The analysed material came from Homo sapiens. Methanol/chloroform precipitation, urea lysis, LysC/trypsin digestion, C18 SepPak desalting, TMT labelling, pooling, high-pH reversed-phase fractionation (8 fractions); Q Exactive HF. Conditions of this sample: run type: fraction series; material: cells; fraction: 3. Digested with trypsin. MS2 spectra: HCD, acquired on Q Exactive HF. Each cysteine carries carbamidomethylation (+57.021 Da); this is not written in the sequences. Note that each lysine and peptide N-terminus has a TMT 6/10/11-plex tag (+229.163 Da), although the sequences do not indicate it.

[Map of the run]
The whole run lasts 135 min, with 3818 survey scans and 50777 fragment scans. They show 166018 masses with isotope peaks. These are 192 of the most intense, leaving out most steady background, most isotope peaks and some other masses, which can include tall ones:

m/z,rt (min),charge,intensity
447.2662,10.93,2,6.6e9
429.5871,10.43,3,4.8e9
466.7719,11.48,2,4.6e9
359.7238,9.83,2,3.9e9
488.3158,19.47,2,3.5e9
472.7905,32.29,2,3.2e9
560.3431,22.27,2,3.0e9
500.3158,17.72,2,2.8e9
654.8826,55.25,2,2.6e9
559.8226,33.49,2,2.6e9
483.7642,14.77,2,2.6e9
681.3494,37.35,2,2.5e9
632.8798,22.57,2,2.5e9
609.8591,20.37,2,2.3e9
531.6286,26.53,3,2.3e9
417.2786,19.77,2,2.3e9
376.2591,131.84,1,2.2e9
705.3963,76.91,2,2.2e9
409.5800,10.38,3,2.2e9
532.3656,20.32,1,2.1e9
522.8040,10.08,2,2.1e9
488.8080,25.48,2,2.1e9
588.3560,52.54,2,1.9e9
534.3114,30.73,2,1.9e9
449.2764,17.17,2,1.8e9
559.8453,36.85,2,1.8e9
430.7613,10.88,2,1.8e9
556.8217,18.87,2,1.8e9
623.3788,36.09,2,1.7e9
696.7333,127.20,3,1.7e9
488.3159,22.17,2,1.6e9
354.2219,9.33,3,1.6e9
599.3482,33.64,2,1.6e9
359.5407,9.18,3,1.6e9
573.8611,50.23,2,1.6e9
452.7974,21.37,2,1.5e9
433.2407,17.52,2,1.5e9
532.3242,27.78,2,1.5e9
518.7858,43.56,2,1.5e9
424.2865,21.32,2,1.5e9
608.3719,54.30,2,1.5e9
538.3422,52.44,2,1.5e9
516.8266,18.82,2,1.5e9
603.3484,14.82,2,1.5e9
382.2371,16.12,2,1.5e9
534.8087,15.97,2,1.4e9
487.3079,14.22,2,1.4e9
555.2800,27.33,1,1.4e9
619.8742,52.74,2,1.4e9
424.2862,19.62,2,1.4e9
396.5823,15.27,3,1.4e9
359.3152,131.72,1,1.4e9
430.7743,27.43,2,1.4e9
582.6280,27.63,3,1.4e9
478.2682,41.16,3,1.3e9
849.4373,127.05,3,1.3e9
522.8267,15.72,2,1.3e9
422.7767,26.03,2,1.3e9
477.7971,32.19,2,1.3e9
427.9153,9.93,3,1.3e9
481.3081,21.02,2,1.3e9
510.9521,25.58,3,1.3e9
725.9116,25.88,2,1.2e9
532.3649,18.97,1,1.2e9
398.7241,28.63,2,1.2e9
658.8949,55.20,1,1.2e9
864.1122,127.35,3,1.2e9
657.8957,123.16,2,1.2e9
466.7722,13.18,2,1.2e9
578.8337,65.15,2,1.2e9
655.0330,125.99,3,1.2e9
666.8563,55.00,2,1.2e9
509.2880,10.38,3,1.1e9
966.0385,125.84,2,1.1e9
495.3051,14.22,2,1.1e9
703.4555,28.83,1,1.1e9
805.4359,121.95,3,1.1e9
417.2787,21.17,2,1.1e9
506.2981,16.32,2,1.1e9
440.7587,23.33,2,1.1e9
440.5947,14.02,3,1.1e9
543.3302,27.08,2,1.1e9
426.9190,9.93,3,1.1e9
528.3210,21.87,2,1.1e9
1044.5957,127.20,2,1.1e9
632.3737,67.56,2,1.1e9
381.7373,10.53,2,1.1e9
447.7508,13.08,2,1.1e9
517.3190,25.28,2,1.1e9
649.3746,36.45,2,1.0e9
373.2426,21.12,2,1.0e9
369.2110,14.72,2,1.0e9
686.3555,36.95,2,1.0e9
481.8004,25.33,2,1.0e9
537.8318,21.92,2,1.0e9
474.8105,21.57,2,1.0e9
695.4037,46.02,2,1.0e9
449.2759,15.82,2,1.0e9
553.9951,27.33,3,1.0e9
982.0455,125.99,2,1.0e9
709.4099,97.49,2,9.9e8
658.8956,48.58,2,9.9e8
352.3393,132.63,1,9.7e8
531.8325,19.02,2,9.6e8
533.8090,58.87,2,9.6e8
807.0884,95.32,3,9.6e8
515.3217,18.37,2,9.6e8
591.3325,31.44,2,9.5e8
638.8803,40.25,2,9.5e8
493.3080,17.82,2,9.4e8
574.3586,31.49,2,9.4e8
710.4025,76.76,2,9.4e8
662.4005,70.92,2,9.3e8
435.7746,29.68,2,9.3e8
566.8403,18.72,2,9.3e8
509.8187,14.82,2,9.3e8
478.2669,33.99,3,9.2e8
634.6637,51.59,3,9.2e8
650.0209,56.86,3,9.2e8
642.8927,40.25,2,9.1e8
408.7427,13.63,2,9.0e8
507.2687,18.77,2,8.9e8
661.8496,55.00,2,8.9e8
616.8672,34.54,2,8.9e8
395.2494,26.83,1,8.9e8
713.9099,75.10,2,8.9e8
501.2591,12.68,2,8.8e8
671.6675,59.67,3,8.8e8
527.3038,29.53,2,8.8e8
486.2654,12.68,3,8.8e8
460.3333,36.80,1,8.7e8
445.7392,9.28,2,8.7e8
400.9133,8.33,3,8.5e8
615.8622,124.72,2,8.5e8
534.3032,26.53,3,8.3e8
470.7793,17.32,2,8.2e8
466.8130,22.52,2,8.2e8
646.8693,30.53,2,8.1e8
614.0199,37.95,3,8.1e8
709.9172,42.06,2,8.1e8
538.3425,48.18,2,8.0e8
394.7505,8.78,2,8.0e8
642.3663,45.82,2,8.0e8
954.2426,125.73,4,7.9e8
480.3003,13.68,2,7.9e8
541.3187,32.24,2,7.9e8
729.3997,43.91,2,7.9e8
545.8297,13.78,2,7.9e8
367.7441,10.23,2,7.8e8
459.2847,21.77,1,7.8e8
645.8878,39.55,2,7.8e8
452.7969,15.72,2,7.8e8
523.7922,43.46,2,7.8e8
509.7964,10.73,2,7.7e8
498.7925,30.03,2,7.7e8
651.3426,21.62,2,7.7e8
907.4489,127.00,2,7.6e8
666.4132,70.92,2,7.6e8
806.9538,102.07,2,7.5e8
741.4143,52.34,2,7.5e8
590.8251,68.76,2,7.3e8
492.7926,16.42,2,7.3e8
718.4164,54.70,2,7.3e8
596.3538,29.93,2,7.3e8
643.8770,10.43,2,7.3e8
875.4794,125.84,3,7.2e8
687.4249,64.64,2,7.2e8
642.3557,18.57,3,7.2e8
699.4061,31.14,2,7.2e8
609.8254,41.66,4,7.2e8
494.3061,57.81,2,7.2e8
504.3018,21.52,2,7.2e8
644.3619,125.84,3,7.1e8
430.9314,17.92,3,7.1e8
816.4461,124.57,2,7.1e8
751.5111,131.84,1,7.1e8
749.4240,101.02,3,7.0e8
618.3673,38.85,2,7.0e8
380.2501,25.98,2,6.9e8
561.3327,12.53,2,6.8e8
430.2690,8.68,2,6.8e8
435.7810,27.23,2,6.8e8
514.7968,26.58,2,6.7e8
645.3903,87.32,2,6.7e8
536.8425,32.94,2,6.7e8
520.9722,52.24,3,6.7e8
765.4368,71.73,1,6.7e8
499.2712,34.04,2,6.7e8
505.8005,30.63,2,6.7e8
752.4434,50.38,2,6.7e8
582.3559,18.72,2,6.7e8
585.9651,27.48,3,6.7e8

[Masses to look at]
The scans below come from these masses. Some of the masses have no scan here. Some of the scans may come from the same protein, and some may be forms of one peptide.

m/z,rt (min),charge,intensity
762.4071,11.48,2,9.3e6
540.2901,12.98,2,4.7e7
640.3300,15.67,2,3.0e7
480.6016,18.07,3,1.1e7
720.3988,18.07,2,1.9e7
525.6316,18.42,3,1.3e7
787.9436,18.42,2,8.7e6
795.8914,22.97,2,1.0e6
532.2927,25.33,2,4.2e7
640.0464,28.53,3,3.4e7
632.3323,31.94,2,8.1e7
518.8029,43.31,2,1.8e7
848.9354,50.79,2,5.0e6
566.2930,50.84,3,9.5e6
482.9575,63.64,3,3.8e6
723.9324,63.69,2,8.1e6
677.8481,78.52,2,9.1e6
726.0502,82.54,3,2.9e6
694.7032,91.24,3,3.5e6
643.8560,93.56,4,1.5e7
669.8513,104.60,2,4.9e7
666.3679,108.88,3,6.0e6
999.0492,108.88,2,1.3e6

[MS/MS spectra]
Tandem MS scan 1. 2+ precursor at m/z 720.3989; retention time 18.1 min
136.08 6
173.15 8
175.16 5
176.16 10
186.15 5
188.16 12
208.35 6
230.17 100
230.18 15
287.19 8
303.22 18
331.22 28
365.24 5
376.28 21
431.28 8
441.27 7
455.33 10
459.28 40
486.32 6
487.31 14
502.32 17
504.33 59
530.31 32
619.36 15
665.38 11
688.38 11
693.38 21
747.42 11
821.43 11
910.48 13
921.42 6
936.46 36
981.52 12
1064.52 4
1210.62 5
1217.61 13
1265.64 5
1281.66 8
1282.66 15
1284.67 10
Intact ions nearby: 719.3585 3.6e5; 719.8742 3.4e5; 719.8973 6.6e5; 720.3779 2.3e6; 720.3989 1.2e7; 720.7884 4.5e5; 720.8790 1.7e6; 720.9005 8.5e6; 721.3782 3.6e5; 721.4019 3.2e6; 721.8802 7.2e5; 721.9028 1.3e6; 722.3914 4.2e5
Peak identities: y1 at 376.28; y2 at 504.33; y3 at 619.36; y4 at 747.42; y5 at 910.48; y6 at 981.52; b1 at 331.22; b2 at 459.28; b3 at 530.31; b4 at 693.38; b5 at 821.43; b6 at 936.46; b7 at 1064.52; y2-H2O at 486.32; y2-NH3 at 487.31; b2-H2O at 441.27; a1 at 303.22; a2 at 431.28; a3 at 502.32; a4 at 665.38; Imm-Y at 136.08; cleaved tag at 230.17
Plausible peptides:
  TQAYQDQK (99%)

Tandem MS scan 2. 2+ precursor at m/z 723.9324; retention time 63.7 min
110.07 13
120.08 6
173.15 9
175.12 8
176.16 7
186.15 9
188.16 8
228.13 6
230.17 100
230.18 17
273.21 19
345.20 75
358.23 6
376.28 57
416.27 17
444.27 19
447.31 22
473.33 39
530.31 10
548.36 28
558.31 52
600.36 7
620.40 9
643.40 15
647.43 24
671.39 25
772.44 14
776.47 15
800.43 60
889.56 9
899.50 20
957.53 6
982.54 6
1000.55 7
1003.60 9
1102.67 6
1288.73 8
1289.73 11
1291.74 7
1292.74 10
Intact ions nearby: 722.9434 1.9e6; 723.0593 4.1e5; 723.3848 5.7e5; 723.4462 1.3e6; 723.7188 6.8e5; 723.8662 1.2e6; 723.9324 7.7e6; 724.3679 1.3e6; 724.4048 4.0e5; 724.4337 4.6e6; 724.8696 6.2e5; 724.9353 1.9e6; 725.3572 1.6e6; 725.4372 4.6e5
Peak identities: y1 at 376.28; y2 at 447.31; y3 at 548.36; y4 at 647.43; y5 at 776.47; y6 at 889.56; y7 at 1003.60; y8 at 1102.67; b1 at 345.20; b2 at 444.27; b3 at 558.31; b4 at 671.39; b5 at 800.43; b6 at 899.50; b7 at 1000.55; b7-H2O at 982.54; a2 at 416.27; a3 at 530.31; a4 at 643.40; a5 at 772.44; internal NL at 228.13; cleaved tag at 230.17
Plausible peptides:
  DVNLEVTAK (99%)

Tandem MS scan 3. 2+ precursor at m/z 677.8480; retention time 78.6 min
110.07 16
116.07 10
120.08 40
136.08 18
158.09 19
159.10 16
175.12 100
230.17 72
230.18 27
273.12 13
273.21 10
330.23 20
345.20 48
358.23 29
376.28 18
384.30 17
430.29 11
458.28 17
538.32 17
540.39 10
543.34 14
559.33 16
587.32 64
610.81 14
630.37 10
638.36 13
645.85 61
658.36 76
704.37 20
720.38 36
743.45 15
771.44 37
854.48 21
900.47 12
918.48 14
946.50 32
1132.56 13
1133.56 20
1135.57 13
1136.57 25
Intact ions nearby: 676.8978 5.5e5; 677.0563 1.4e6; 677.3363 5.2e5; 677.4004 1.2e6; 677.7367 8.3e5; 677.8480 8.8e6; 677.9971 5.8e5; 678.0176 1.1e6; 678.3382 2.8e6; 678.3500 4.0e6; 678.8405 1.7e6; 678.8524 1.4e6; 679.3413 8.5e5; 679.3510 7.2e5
Peak identities: y1 at 175.12; b1 at 345.20; b2 at 458.28; b3 at 587.32; b4 at 658.36; b5 at 771.44; b6 at 918.48; y1-NH3 at 158.09; y2-NH3 at 273.12; y6-CH4SO at 704.37; y8-CH4SO at 946.50; b6-CH4SO at 854.48; b6-H2O at 900.47; a2 at 430.29; a3 at 559.33; a4 at 630.37; a5 at 743.45; prec-CH4SO++ at 645.85; Imm-F at 120.08; cleaved tag at 230.17
Plausible peptides:
  DLEALM(+15.99)FDR (99%)

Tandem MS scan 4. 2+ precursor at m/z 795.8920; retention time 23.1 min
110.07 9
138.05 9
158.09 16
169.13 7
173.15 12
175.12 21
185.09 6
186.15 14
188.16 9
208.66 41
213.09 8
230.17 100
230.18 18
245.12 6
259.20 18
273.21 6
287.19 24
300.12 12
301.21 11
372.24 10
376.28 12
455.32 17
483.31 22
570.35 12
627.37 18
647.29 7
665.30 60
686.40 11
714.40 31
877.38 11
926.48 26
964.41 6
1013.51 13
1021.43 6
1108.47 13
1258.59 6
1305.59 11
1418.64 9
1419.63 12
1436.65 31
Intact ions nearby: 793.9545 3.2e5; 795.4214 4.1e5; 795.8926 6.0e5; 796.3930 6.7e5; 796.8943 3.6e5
Peak identities: y1 at 175.12; y6 at 665.30; y8 at 877.38; y9 at 964.41; y10 at 1021.43; y11 at 1108.47; b1 at 287.19; b3 at 483.31; b4 at 570.35; b5 at 627.37; b6 at 714.40; b8 at 926.48; b9 at 1013.51; b11 at 1258.59; y1-NH3 at 158.09; y2-NH3 at 245.12; y6-H2O at 647.29; a1 at 259.20; a3 at 455.32; a6 at 686.40; internal SP at 185.09; internal PD at 213.09; internal SPD at 300.12; cleaved tag at 230.17
Plausible peptides:
  GPVSGSPDSMNASR (99%)

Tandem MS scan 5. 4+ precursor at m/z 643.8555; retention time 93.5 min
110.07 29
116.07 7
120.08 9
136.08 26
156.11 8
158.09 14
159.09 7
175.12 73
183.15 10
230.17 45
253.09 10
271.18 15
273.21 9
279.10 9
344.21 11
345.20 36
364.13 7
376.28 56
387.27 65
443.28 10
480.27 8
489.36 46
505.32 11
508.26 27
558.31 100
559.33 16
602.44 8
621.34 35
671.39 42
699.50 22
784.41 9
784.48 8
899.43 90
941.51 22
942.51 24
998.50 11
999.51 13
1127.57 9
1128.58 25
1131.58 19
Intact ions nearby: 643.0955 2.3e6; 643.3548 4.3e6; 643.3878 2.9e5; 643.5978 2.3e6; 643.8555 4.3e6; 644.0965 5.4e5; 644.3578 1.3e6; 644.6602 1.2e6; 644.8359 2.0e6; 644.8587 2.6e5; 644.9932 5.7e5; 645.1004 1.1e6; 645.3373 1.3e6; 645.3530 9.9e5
Peak identities: y1 at 376.28; y2 at 505.32; b3 at 559.33; cleaved tag at 230.17
Plausible peptides:
  TVEPPISQVGNVDTASELEK selected as M+1 (60%)
  DHADSNIVIM(+15.99)LVGNKSDLR selected as M+1 (10%)
The fragments do not clearly separate these candidates.

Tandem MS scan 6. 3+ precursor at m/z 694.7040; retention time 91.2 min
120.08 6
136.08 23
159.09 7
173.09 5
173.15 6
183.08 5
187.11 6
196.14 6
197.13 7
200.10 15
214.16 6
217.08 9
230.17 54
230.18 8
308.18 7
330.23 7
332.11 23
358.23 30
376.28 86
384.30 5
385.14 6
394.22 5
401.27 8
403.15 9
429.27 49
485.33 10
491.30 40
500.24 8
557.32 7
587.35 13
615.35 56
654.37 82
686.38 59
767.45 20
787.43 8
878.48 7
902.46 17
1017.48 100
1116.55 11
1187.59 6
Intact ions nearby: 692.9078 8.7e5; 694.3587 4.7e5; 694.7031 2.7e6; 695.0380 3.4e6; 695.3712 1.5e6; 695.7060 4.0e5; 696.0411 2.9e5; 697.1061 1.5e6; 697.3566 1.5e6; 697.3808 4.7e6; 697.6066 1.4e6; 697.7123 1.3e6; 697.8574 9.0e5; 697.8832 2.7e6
Peak identities: y1 at 376.28; y2 at 491.30; y3 at 654.37; y4 at 767.45; b1 at 358.23; b2 at 429.27; b3 at 615.35; b4 at 686.38; b5 at 787.43; b6 at 902.46; b7 at 1017.48; b8 at 1116.55; b9 at 1187.59; y5-NH3 at 878.48; a1 at 330.23; a2 at 401.27; a3 at 587.35; internal AT at 173.09; internal AQ at 200.10; internal TD at 217.08; internal TDD at 332.11; internal ATDD at 403.15; Imm-Y at 136.08; Imm-W at 159.09; cleaved tag at 230.17
Plausible peptides:
  QAWATDDVAQIYDK (99%)

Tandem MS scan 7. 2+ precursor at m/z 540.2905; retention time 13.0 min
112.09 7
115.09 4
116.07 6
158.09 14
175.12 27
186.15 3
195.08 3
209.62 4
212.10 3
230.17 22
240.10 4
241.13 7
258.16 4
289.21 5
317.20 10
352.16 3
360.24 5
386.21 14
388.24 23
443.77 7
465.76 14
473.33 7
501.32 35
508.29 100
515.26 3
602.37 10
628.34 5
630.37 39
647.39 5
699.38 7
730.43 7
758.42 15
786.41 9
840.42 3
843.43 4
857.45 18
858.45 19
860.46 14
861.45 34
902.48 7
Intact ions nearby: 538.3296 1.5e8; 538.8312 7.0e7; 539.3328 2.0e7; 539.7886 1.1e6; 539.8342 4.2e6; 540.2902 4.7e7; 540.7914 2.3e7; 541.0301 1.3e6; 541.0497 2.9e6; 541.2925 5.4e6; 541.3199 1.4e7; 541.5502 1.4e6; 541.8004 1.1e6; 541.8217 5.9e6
Peak identities: y1 at 175.12; b1 at 317.20; b2 at 388.24; b3 at 501.32; b4 at 630.37; b5 at 758.42; y1-NH3 at 158.09; y2-CH4SO at 258.16; y3-CH4SO at 386.21; y4-CH4SO at 515.26; y5-CH4SO at 628.34; y6-CH4SO at 699.38; a1 at 289.21; a2 at 360.24; a3 at 473.33; a4 at 602.37; a5 at 730.43; prec-CH4SO++ at 508.29; Imm-R-NH3 at 112.09; cleaved tag at 230.17
Plausible peptides:
  SALEQM(+15.99)R (98%)

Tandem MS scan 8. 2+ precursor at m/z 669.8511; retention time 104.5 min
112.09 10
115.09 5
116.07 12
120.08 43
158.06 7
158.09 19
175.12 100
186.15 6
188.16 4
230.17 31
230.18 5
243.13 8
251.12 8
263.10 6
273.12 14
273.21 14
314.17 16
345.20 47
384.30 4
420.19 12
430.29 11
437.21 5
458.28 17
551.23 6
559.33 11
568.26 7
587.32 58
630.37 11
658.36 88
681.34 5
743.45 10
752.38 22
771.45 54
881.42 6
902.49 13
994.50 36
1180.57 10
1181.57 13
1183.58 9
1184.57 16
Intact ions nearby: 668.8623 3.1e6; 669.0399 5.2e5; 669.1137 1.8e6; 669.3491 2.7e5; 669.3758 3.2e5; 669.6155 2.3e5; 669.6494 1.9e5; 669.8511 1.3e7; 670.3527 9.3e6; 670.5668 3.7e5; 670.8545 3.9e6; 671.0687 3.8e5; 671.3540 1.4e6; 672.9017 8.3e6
Compared with scan 3, this peptide measures about 15.99 Da lighter. Shared peaks include scan 3's b1, b2, b3, b4, b5 and y1. Shifted by that mass: scan 3's b6 to 902.49.
Peak identities: y1 at 175.12; y3 at 437.21; y4 at 568.26; y5 at 681.34; y6 at 752.38; y7 at 881.42; y8 at 994.50; b1 at 345.20; b2 at 458.28; b3 at 587.32; b4 at 658.36; b5 at 771.45; b6 at 902.49; y1-NH3 at 158.09; y2-NH3 at 273.12; y3-NH3 at 420.19; y4-NH3 at 551.23; a2 at 430.29; a3 at 559.33; a4 at 630.37; a5 at 743.45; internal LE at 243.13; internal FD at 263.10; internal LEA at 314.17; Imm-R-NH3 at 112.09; Imm-F at 120.08; cleaved tag at 230.17
Plausible peptides:
  DLEALMFDR (99%)

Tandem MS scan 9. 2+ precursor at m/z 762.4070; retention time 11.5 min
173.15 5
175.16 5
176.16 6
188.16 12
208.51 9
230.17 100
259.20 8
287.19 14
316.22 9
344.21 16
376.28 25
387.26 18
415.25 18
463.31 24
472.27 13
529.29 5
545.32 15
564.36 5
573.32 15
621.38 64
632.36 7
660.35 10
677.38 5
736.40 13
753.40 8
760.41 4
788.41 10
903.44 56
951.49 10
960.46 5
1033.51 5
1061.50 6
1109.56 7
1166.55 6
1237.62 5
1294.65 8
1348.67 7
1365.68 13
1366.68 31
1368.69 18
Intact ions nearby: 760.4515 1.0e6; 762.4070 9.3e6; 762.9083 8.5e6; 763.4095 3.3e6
Peak identities: y1 at 376.28; y2 at 463.31; y3 at 564.36; y4 at 621.38; y5 at 736.40; y7 at 951.49; y9 at 1109.56; y11 at 1237.62; b1 at 287.19; b2 at 344.21; b3 at 415.25; b4 at 472.27; b5 at 573.32; b6 at 660.35; b7 at 788.41; b8 at 903.44; b9 at 960.46; b10 at 1061.50; a1 at 259.20; a2 at 316.22; a3 at 387.26; a5 at 545.32; a6 at 632.36; a7 at 760.41; a10 at 1033.51; prec-H2O++ at 753.40; cleaved tag at 230.17
Plausible peptides:
  GGAGTSQDGTSK (99%)

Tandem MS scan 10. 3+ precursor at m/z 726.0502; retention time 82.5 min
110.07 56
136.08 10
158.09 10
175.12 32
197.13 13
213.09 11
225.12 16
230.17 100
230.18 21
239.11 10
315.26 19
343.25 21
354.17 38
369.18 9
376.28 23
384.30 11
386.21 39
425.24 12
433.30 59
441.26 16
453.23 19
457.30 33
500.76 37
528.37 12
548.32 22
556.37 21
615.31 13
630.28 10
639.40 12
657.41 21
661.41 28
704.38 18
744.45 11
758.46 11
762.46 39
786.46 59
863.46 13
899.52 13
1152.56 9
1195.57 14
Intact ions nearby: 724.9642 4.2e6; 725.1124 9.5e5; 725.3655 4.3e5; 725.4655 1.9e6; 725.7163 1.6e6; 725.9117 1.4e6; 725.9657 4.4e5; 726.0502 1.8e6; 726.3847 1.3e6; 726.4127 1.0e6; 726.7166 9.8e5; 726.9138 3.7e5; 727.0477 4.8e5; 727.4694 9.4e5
Peak identities: y1 at 175.12; b1 at 343.25; b2 at 457.30; b3 at 556.37; b4 at 657.41; b5 at 786.46; b13++ at 863.46; y1-NH3 at 158.09; y3-CH4SO at 386.21; y10-NH3++ at 630.28; b4-H2O at 639.40; a1 at 315.26; a3 at 528.37; a5 at 758.46; prec-CH4SO+++ at 704.38; cleaved tag at 230.17
Plausible peptides:
  INVTEIPDTLREDQM(+15.99)R selected as M+1 (90%)

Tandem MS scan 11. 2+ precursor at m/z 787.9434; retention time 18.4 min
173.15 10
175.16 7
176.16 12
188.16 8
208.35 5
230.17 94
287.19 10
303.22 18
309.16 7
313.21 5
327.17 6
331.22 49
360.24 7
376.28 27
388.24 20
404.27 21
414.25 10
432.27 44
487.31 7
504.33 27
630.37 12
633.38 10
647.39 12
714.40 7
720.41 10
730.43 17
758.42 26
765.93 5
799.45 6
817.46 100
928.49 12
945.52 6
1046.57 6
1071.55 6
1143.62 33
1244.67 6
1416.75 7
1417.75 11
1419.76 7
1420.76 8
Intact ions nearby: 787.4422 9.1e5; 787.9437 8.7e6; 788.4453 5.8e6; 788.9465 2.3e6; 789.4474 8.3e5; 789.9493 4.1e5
Peak identities: y1 at 376.28; y2 at 504.33; y3 at 633.38; y4 at 720.41; y5 at 817.46; y6 at 945.52; y7 at 1046.57; y8 at 1143.62; y9 at 1244.67; b1 at 331.22; b2 at 432.27; b4 at 630.37; b5 at 758.42; b8 at 1071.55; y2-NH3 at 487.31; y5-H2O at 799.45; y6-NH3 at 928.49; b2-H2O at 414.25; a1 at 303.22; a2 at 404.27; a5 at 730.43; internal PTQ-H2O at 309.16; internal PTQ at 327.17; cleaved tag at 230.17
Plausible peptides:
  TTPTQPSEQK (99%)

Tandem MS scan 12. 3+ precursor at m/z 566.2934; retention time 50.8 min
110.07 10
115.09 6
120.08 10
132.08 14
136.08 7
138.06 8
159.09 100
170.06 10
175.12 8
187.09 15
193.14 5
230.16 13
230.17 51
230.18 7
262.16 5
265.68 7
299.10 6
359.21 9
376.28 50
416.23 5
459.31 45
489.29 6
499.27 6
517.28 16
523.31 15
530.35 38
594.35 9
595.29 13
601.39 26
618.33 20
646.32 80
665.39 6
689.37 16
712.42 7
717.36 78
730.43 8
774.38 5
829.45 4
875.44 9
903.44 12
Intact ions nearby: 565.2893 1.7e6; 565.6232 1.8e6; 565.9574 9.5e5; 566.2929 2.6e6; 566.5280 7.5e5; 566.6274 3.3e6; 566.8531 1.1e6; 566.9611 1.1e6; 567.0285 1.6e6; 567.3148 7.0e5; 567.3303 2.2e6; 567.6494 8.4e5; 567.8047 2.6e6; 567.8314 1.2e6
Peak identities: y1 at 376.28; y2 at 523.31; y2++ at 262.16; y3 at 594.35; y4 at 665.39; b1 at 359.21; b2 at 416.23; b3 at 517.28; b4 at 646.32; b5 at 717.36; b6 at 903.44; y2-CH4SO at 459.31; y2-CH4SO++ at 230.16; y3-CH4SO at 530.35; y4-CH4SO at 601.39; y5-CH4SO at 730.43; b3-H2O at 499.27; a3 at 489.29; a4 at 618.33; a5 at 689.37; a6 at 875.44; Imm-W at 159.09; cleaved tag at 230.17
Plausible peptides:
  EGTEAWEAAM(+15.99)K (99%)

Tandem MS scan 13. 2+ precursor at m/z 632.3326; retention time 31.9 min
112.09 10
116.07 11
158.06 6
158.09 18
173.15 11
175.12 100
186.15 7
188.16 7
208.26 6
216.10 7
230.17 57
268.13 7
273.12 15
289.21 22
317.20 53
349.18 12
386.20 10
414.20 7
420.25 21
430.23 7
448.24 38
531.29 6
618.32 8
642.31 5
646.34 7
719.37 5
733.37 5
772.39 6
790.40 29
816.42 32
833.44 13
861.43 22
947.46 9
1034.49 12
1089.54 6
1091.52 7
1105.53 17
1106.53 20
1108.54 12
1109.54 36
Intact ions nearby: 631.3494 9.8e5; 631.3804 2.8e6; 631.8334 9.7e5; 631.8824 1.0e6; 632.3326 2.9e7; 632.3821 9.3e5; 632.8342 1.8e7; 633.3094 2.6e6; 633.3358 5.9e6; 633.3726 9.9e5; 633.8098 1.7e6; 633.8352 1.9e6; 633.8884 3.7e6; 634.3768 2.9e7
Peak identities: y1 at 175.12; y5 at 531.29; y6 at 618.32; y7 at 719.37; y8 at 816.42; y9 at 947.46; b1 at 317.20; b2 at 448.24; b4 at 646.34; b5 at 733.37; b6 at 790.40; b7 at 861.43; b9 at 1089.54; y1-NH3 at 158.09; y2-NH3 at 273.12; y3-NH3 at 386.20; b2-H2O at 430.23; b6-H2O at 772.39; a1 at 289.21; a2 at 420.25; a7 at 833.44; internal SGA at 216.10; internal PTSGA at 414.20; Imm-R-NH3 at 112.09; cleaved tag at 230.17
Plausible peptides:
  SMPTSGALDR (99%)

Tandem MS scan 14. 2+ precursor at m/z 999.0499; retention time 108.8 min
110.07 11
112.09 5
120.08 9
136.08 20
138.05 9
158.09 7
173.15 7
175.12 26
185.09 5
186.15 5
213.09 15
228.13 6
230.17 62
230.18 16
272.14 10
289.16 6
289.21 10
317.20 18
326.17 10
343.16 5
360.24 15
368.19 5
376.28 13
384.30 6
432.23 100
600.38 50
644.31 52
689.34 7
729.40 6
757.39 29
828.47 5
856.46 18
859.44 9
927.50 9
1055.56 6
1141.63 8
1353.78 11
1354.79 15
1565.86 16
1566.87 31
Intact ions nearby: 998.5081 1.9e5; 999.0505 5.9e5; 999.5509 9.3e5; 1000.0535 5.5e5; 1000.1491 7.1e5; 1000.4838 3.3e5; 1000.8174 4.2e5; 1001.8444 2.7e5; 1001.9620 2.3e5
Peak identities: y1 at 175.12; y2 at 289.16; y5 at 600.38; y10 at 1141.63; y12 at 1353.78; y14 at 1565.86; b1 at 317.20; b2 at 432.23; b4 at 644.31; b5 at 757.39; b6 at 856.46; b7 at 927.50; b8 at 1055.56; y1-NH3 at 158.09; y2-NH3 at 272.14; a1 at 289.21; a5 at 729.40; a6 at 828.47; internal DP-CO at 185.09; internal DP at 213.09; internal NI at 228.13; internal PDL at 326.17; internal NID at 343.16; Imm-R-NH3 at 112.09; cleaved tag at 230.17; y12 M+1 at 1354.79
Plausible peptides:
  SDPDLVAQNIDVVLNR (99%)

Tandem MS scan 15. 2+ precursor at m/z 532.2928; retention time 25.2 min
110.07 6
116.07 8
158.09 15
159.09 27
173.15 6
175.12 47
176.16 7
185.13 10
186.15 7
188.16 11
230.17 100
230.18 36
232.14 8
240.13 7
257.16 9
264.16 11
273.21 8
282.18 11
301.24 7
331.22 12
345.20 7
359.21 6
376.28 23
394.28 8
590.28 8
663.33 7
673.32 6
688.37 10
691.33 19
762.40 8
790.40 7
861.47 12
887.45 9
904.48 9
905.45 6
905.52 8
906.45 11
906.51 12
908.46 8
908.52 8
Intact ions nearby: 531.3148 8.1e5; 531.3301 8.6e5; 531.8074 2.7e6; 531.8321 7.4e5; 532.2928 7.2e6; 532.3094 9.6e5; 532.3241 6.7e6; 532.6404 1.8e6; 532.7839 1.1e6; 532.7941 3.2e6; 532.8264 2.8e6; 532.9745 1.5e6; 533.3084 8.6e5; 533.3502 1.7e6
Peak identities: y1 at 175.12; b1 at 331.22; y1-NH3 at 158.09; cleaved tag at 230.17
Plausible peptides:
  TGIQEMR (55%)

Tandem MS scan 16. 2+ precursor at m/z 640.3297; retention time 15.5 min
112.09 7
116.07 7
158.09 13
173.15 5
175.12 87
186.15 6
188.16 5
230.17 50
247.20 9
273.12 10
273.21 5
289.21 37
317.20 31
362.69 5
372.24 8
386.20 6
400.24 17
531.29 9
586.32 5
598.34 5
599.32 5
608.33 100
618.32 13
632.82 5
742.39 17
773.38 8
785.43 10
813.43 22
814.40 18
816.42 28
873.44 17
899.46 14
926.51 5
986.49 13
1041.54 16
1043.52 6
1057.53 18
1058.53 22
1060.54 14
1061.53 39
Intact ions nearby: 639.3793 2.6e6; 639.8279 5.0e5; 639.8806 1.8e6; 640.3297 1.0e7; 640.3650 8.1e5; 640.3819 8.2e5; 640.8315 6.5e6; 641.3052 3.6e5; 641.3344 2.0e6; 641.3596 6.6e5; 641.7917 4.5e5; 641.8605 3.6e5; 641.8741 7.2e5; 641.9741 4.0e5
Compared with scan 13, the neutral mass is about 15.99 Da heavier. Shared peaks include scan 13's b1, y1, y5, y6 and y8.
Peak identities: y1 at 175.12; y5 at 531.29; y6 at 618.32; y8 at 816.42; b1 at 317.20; y1-NH3 at 158.09; y2-NH3 at 273.12; y3-NH3 at 386.20; y9-CH4SO at 899.46; b2-CH4SO at 400.24; b4-CH4SO at 598.34; b6-CH4SO at 742.39; b7-CH4SO at 813.43; b8-CH4SO at 926.51; b9-CH4SO at 1041.54; a1 at 289.21; prec-CH4SO++ at 608.33; Imm-R-NH3 at 112.09; cleaved tag at 230.17
Plausible peptides:
  SM(+15.99)PTSGALDR (99%)

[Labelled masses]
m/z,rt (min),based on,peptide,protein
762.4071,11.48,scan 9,GGAGTSQDGTSK,NXF1
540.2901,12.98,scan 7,SALEQM(+15.99)R,DYNC1H1
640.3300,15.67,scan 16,SM(+15.99)PTSGALDR,PGM1
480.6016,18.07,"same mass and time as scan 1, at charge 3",TQAYQDQK,PGM1
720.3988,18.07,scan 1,TQAYQDQK,PGM1
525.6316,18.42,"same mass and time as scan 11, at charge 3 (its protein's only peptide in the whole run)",TTPTQPSEQK,SCAF4 (rests on one peptide)
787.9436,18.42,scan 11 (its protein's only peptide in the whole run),TTPTQPSEQK,SCAF4 (rests on one peptide)
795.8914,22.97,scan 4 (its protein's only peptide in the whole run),GPVSGSPDSMNASR,IKBKB (rests on one peptide)
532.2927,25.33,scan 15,TGIQEMR (uncertain),"SF3B2, if the peptide is right"
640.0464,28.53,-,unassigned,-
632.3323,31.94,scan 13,SMPTSGALDR,PGM1
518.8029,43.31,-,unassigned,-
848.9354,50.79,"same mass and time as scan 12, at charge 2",EGTEAWEAAM(+15.99)K,DYNC1H1
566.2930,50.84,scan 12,EGTEAWEAAM(+15.99)K,DYNC1H1
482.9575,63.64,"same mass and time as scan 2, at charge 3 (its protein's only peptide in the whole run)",DVNLEVTAK,NMI (rests on one peptide)
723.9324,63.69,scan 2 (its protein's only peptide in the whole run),DVNLEVTAK,NMI (rests on one peptide)
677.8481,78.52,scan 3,DLEALM(+15.99)FDR,PGM1
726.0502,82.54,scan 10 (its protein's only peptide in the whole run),INVTEIPDTLREDQM(+15.99)R selected as M+1,NMI (rests on one peptide)
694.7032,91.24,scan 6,QAWATDDVAQIYDK,CNOT1
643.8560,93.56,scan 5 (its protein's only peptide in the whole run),TVEPPISQVGNVDTASELEK selected as M+1 (uncertain),"SCAF4, if the peptide is right (rests on one peptide)"
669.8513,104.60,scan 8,DLEALMFDR,PGM1
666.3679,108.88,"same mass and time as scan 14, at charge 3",SDPDLVAQNIDVVLNR,NXF1
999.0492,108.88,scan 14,SDPDLVAQNIDVVLNR,NXF1

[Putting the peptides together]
- Scans 1, 3, 8, 13 and 16: 3 peptides of Phosphoglucomutase-1 (PGM1, P36871). These scans cover residues 9-16, 334-343 and 444-452 of its 562 residues.
- Scans 2 and 10: 2 peptides of N-myc-interactor (NMI, Q13287). These scans cover residues 130-138 and 159-174 of its 307 residues.
- Scans 7 and 12: 2 peptides of Cytoplasmic dynein 1 heavy chain 1 (DYNC1H1, Q14204). These scans cover residues 60-66 and 541-551 of its 4646 residues.
- Scans 9 and 14: 2 peptides of Nuclear RNA export factor 1 (NXF1, Q9UBU9). These scans cover residues 106-117 and 234-249 of its 619 residues.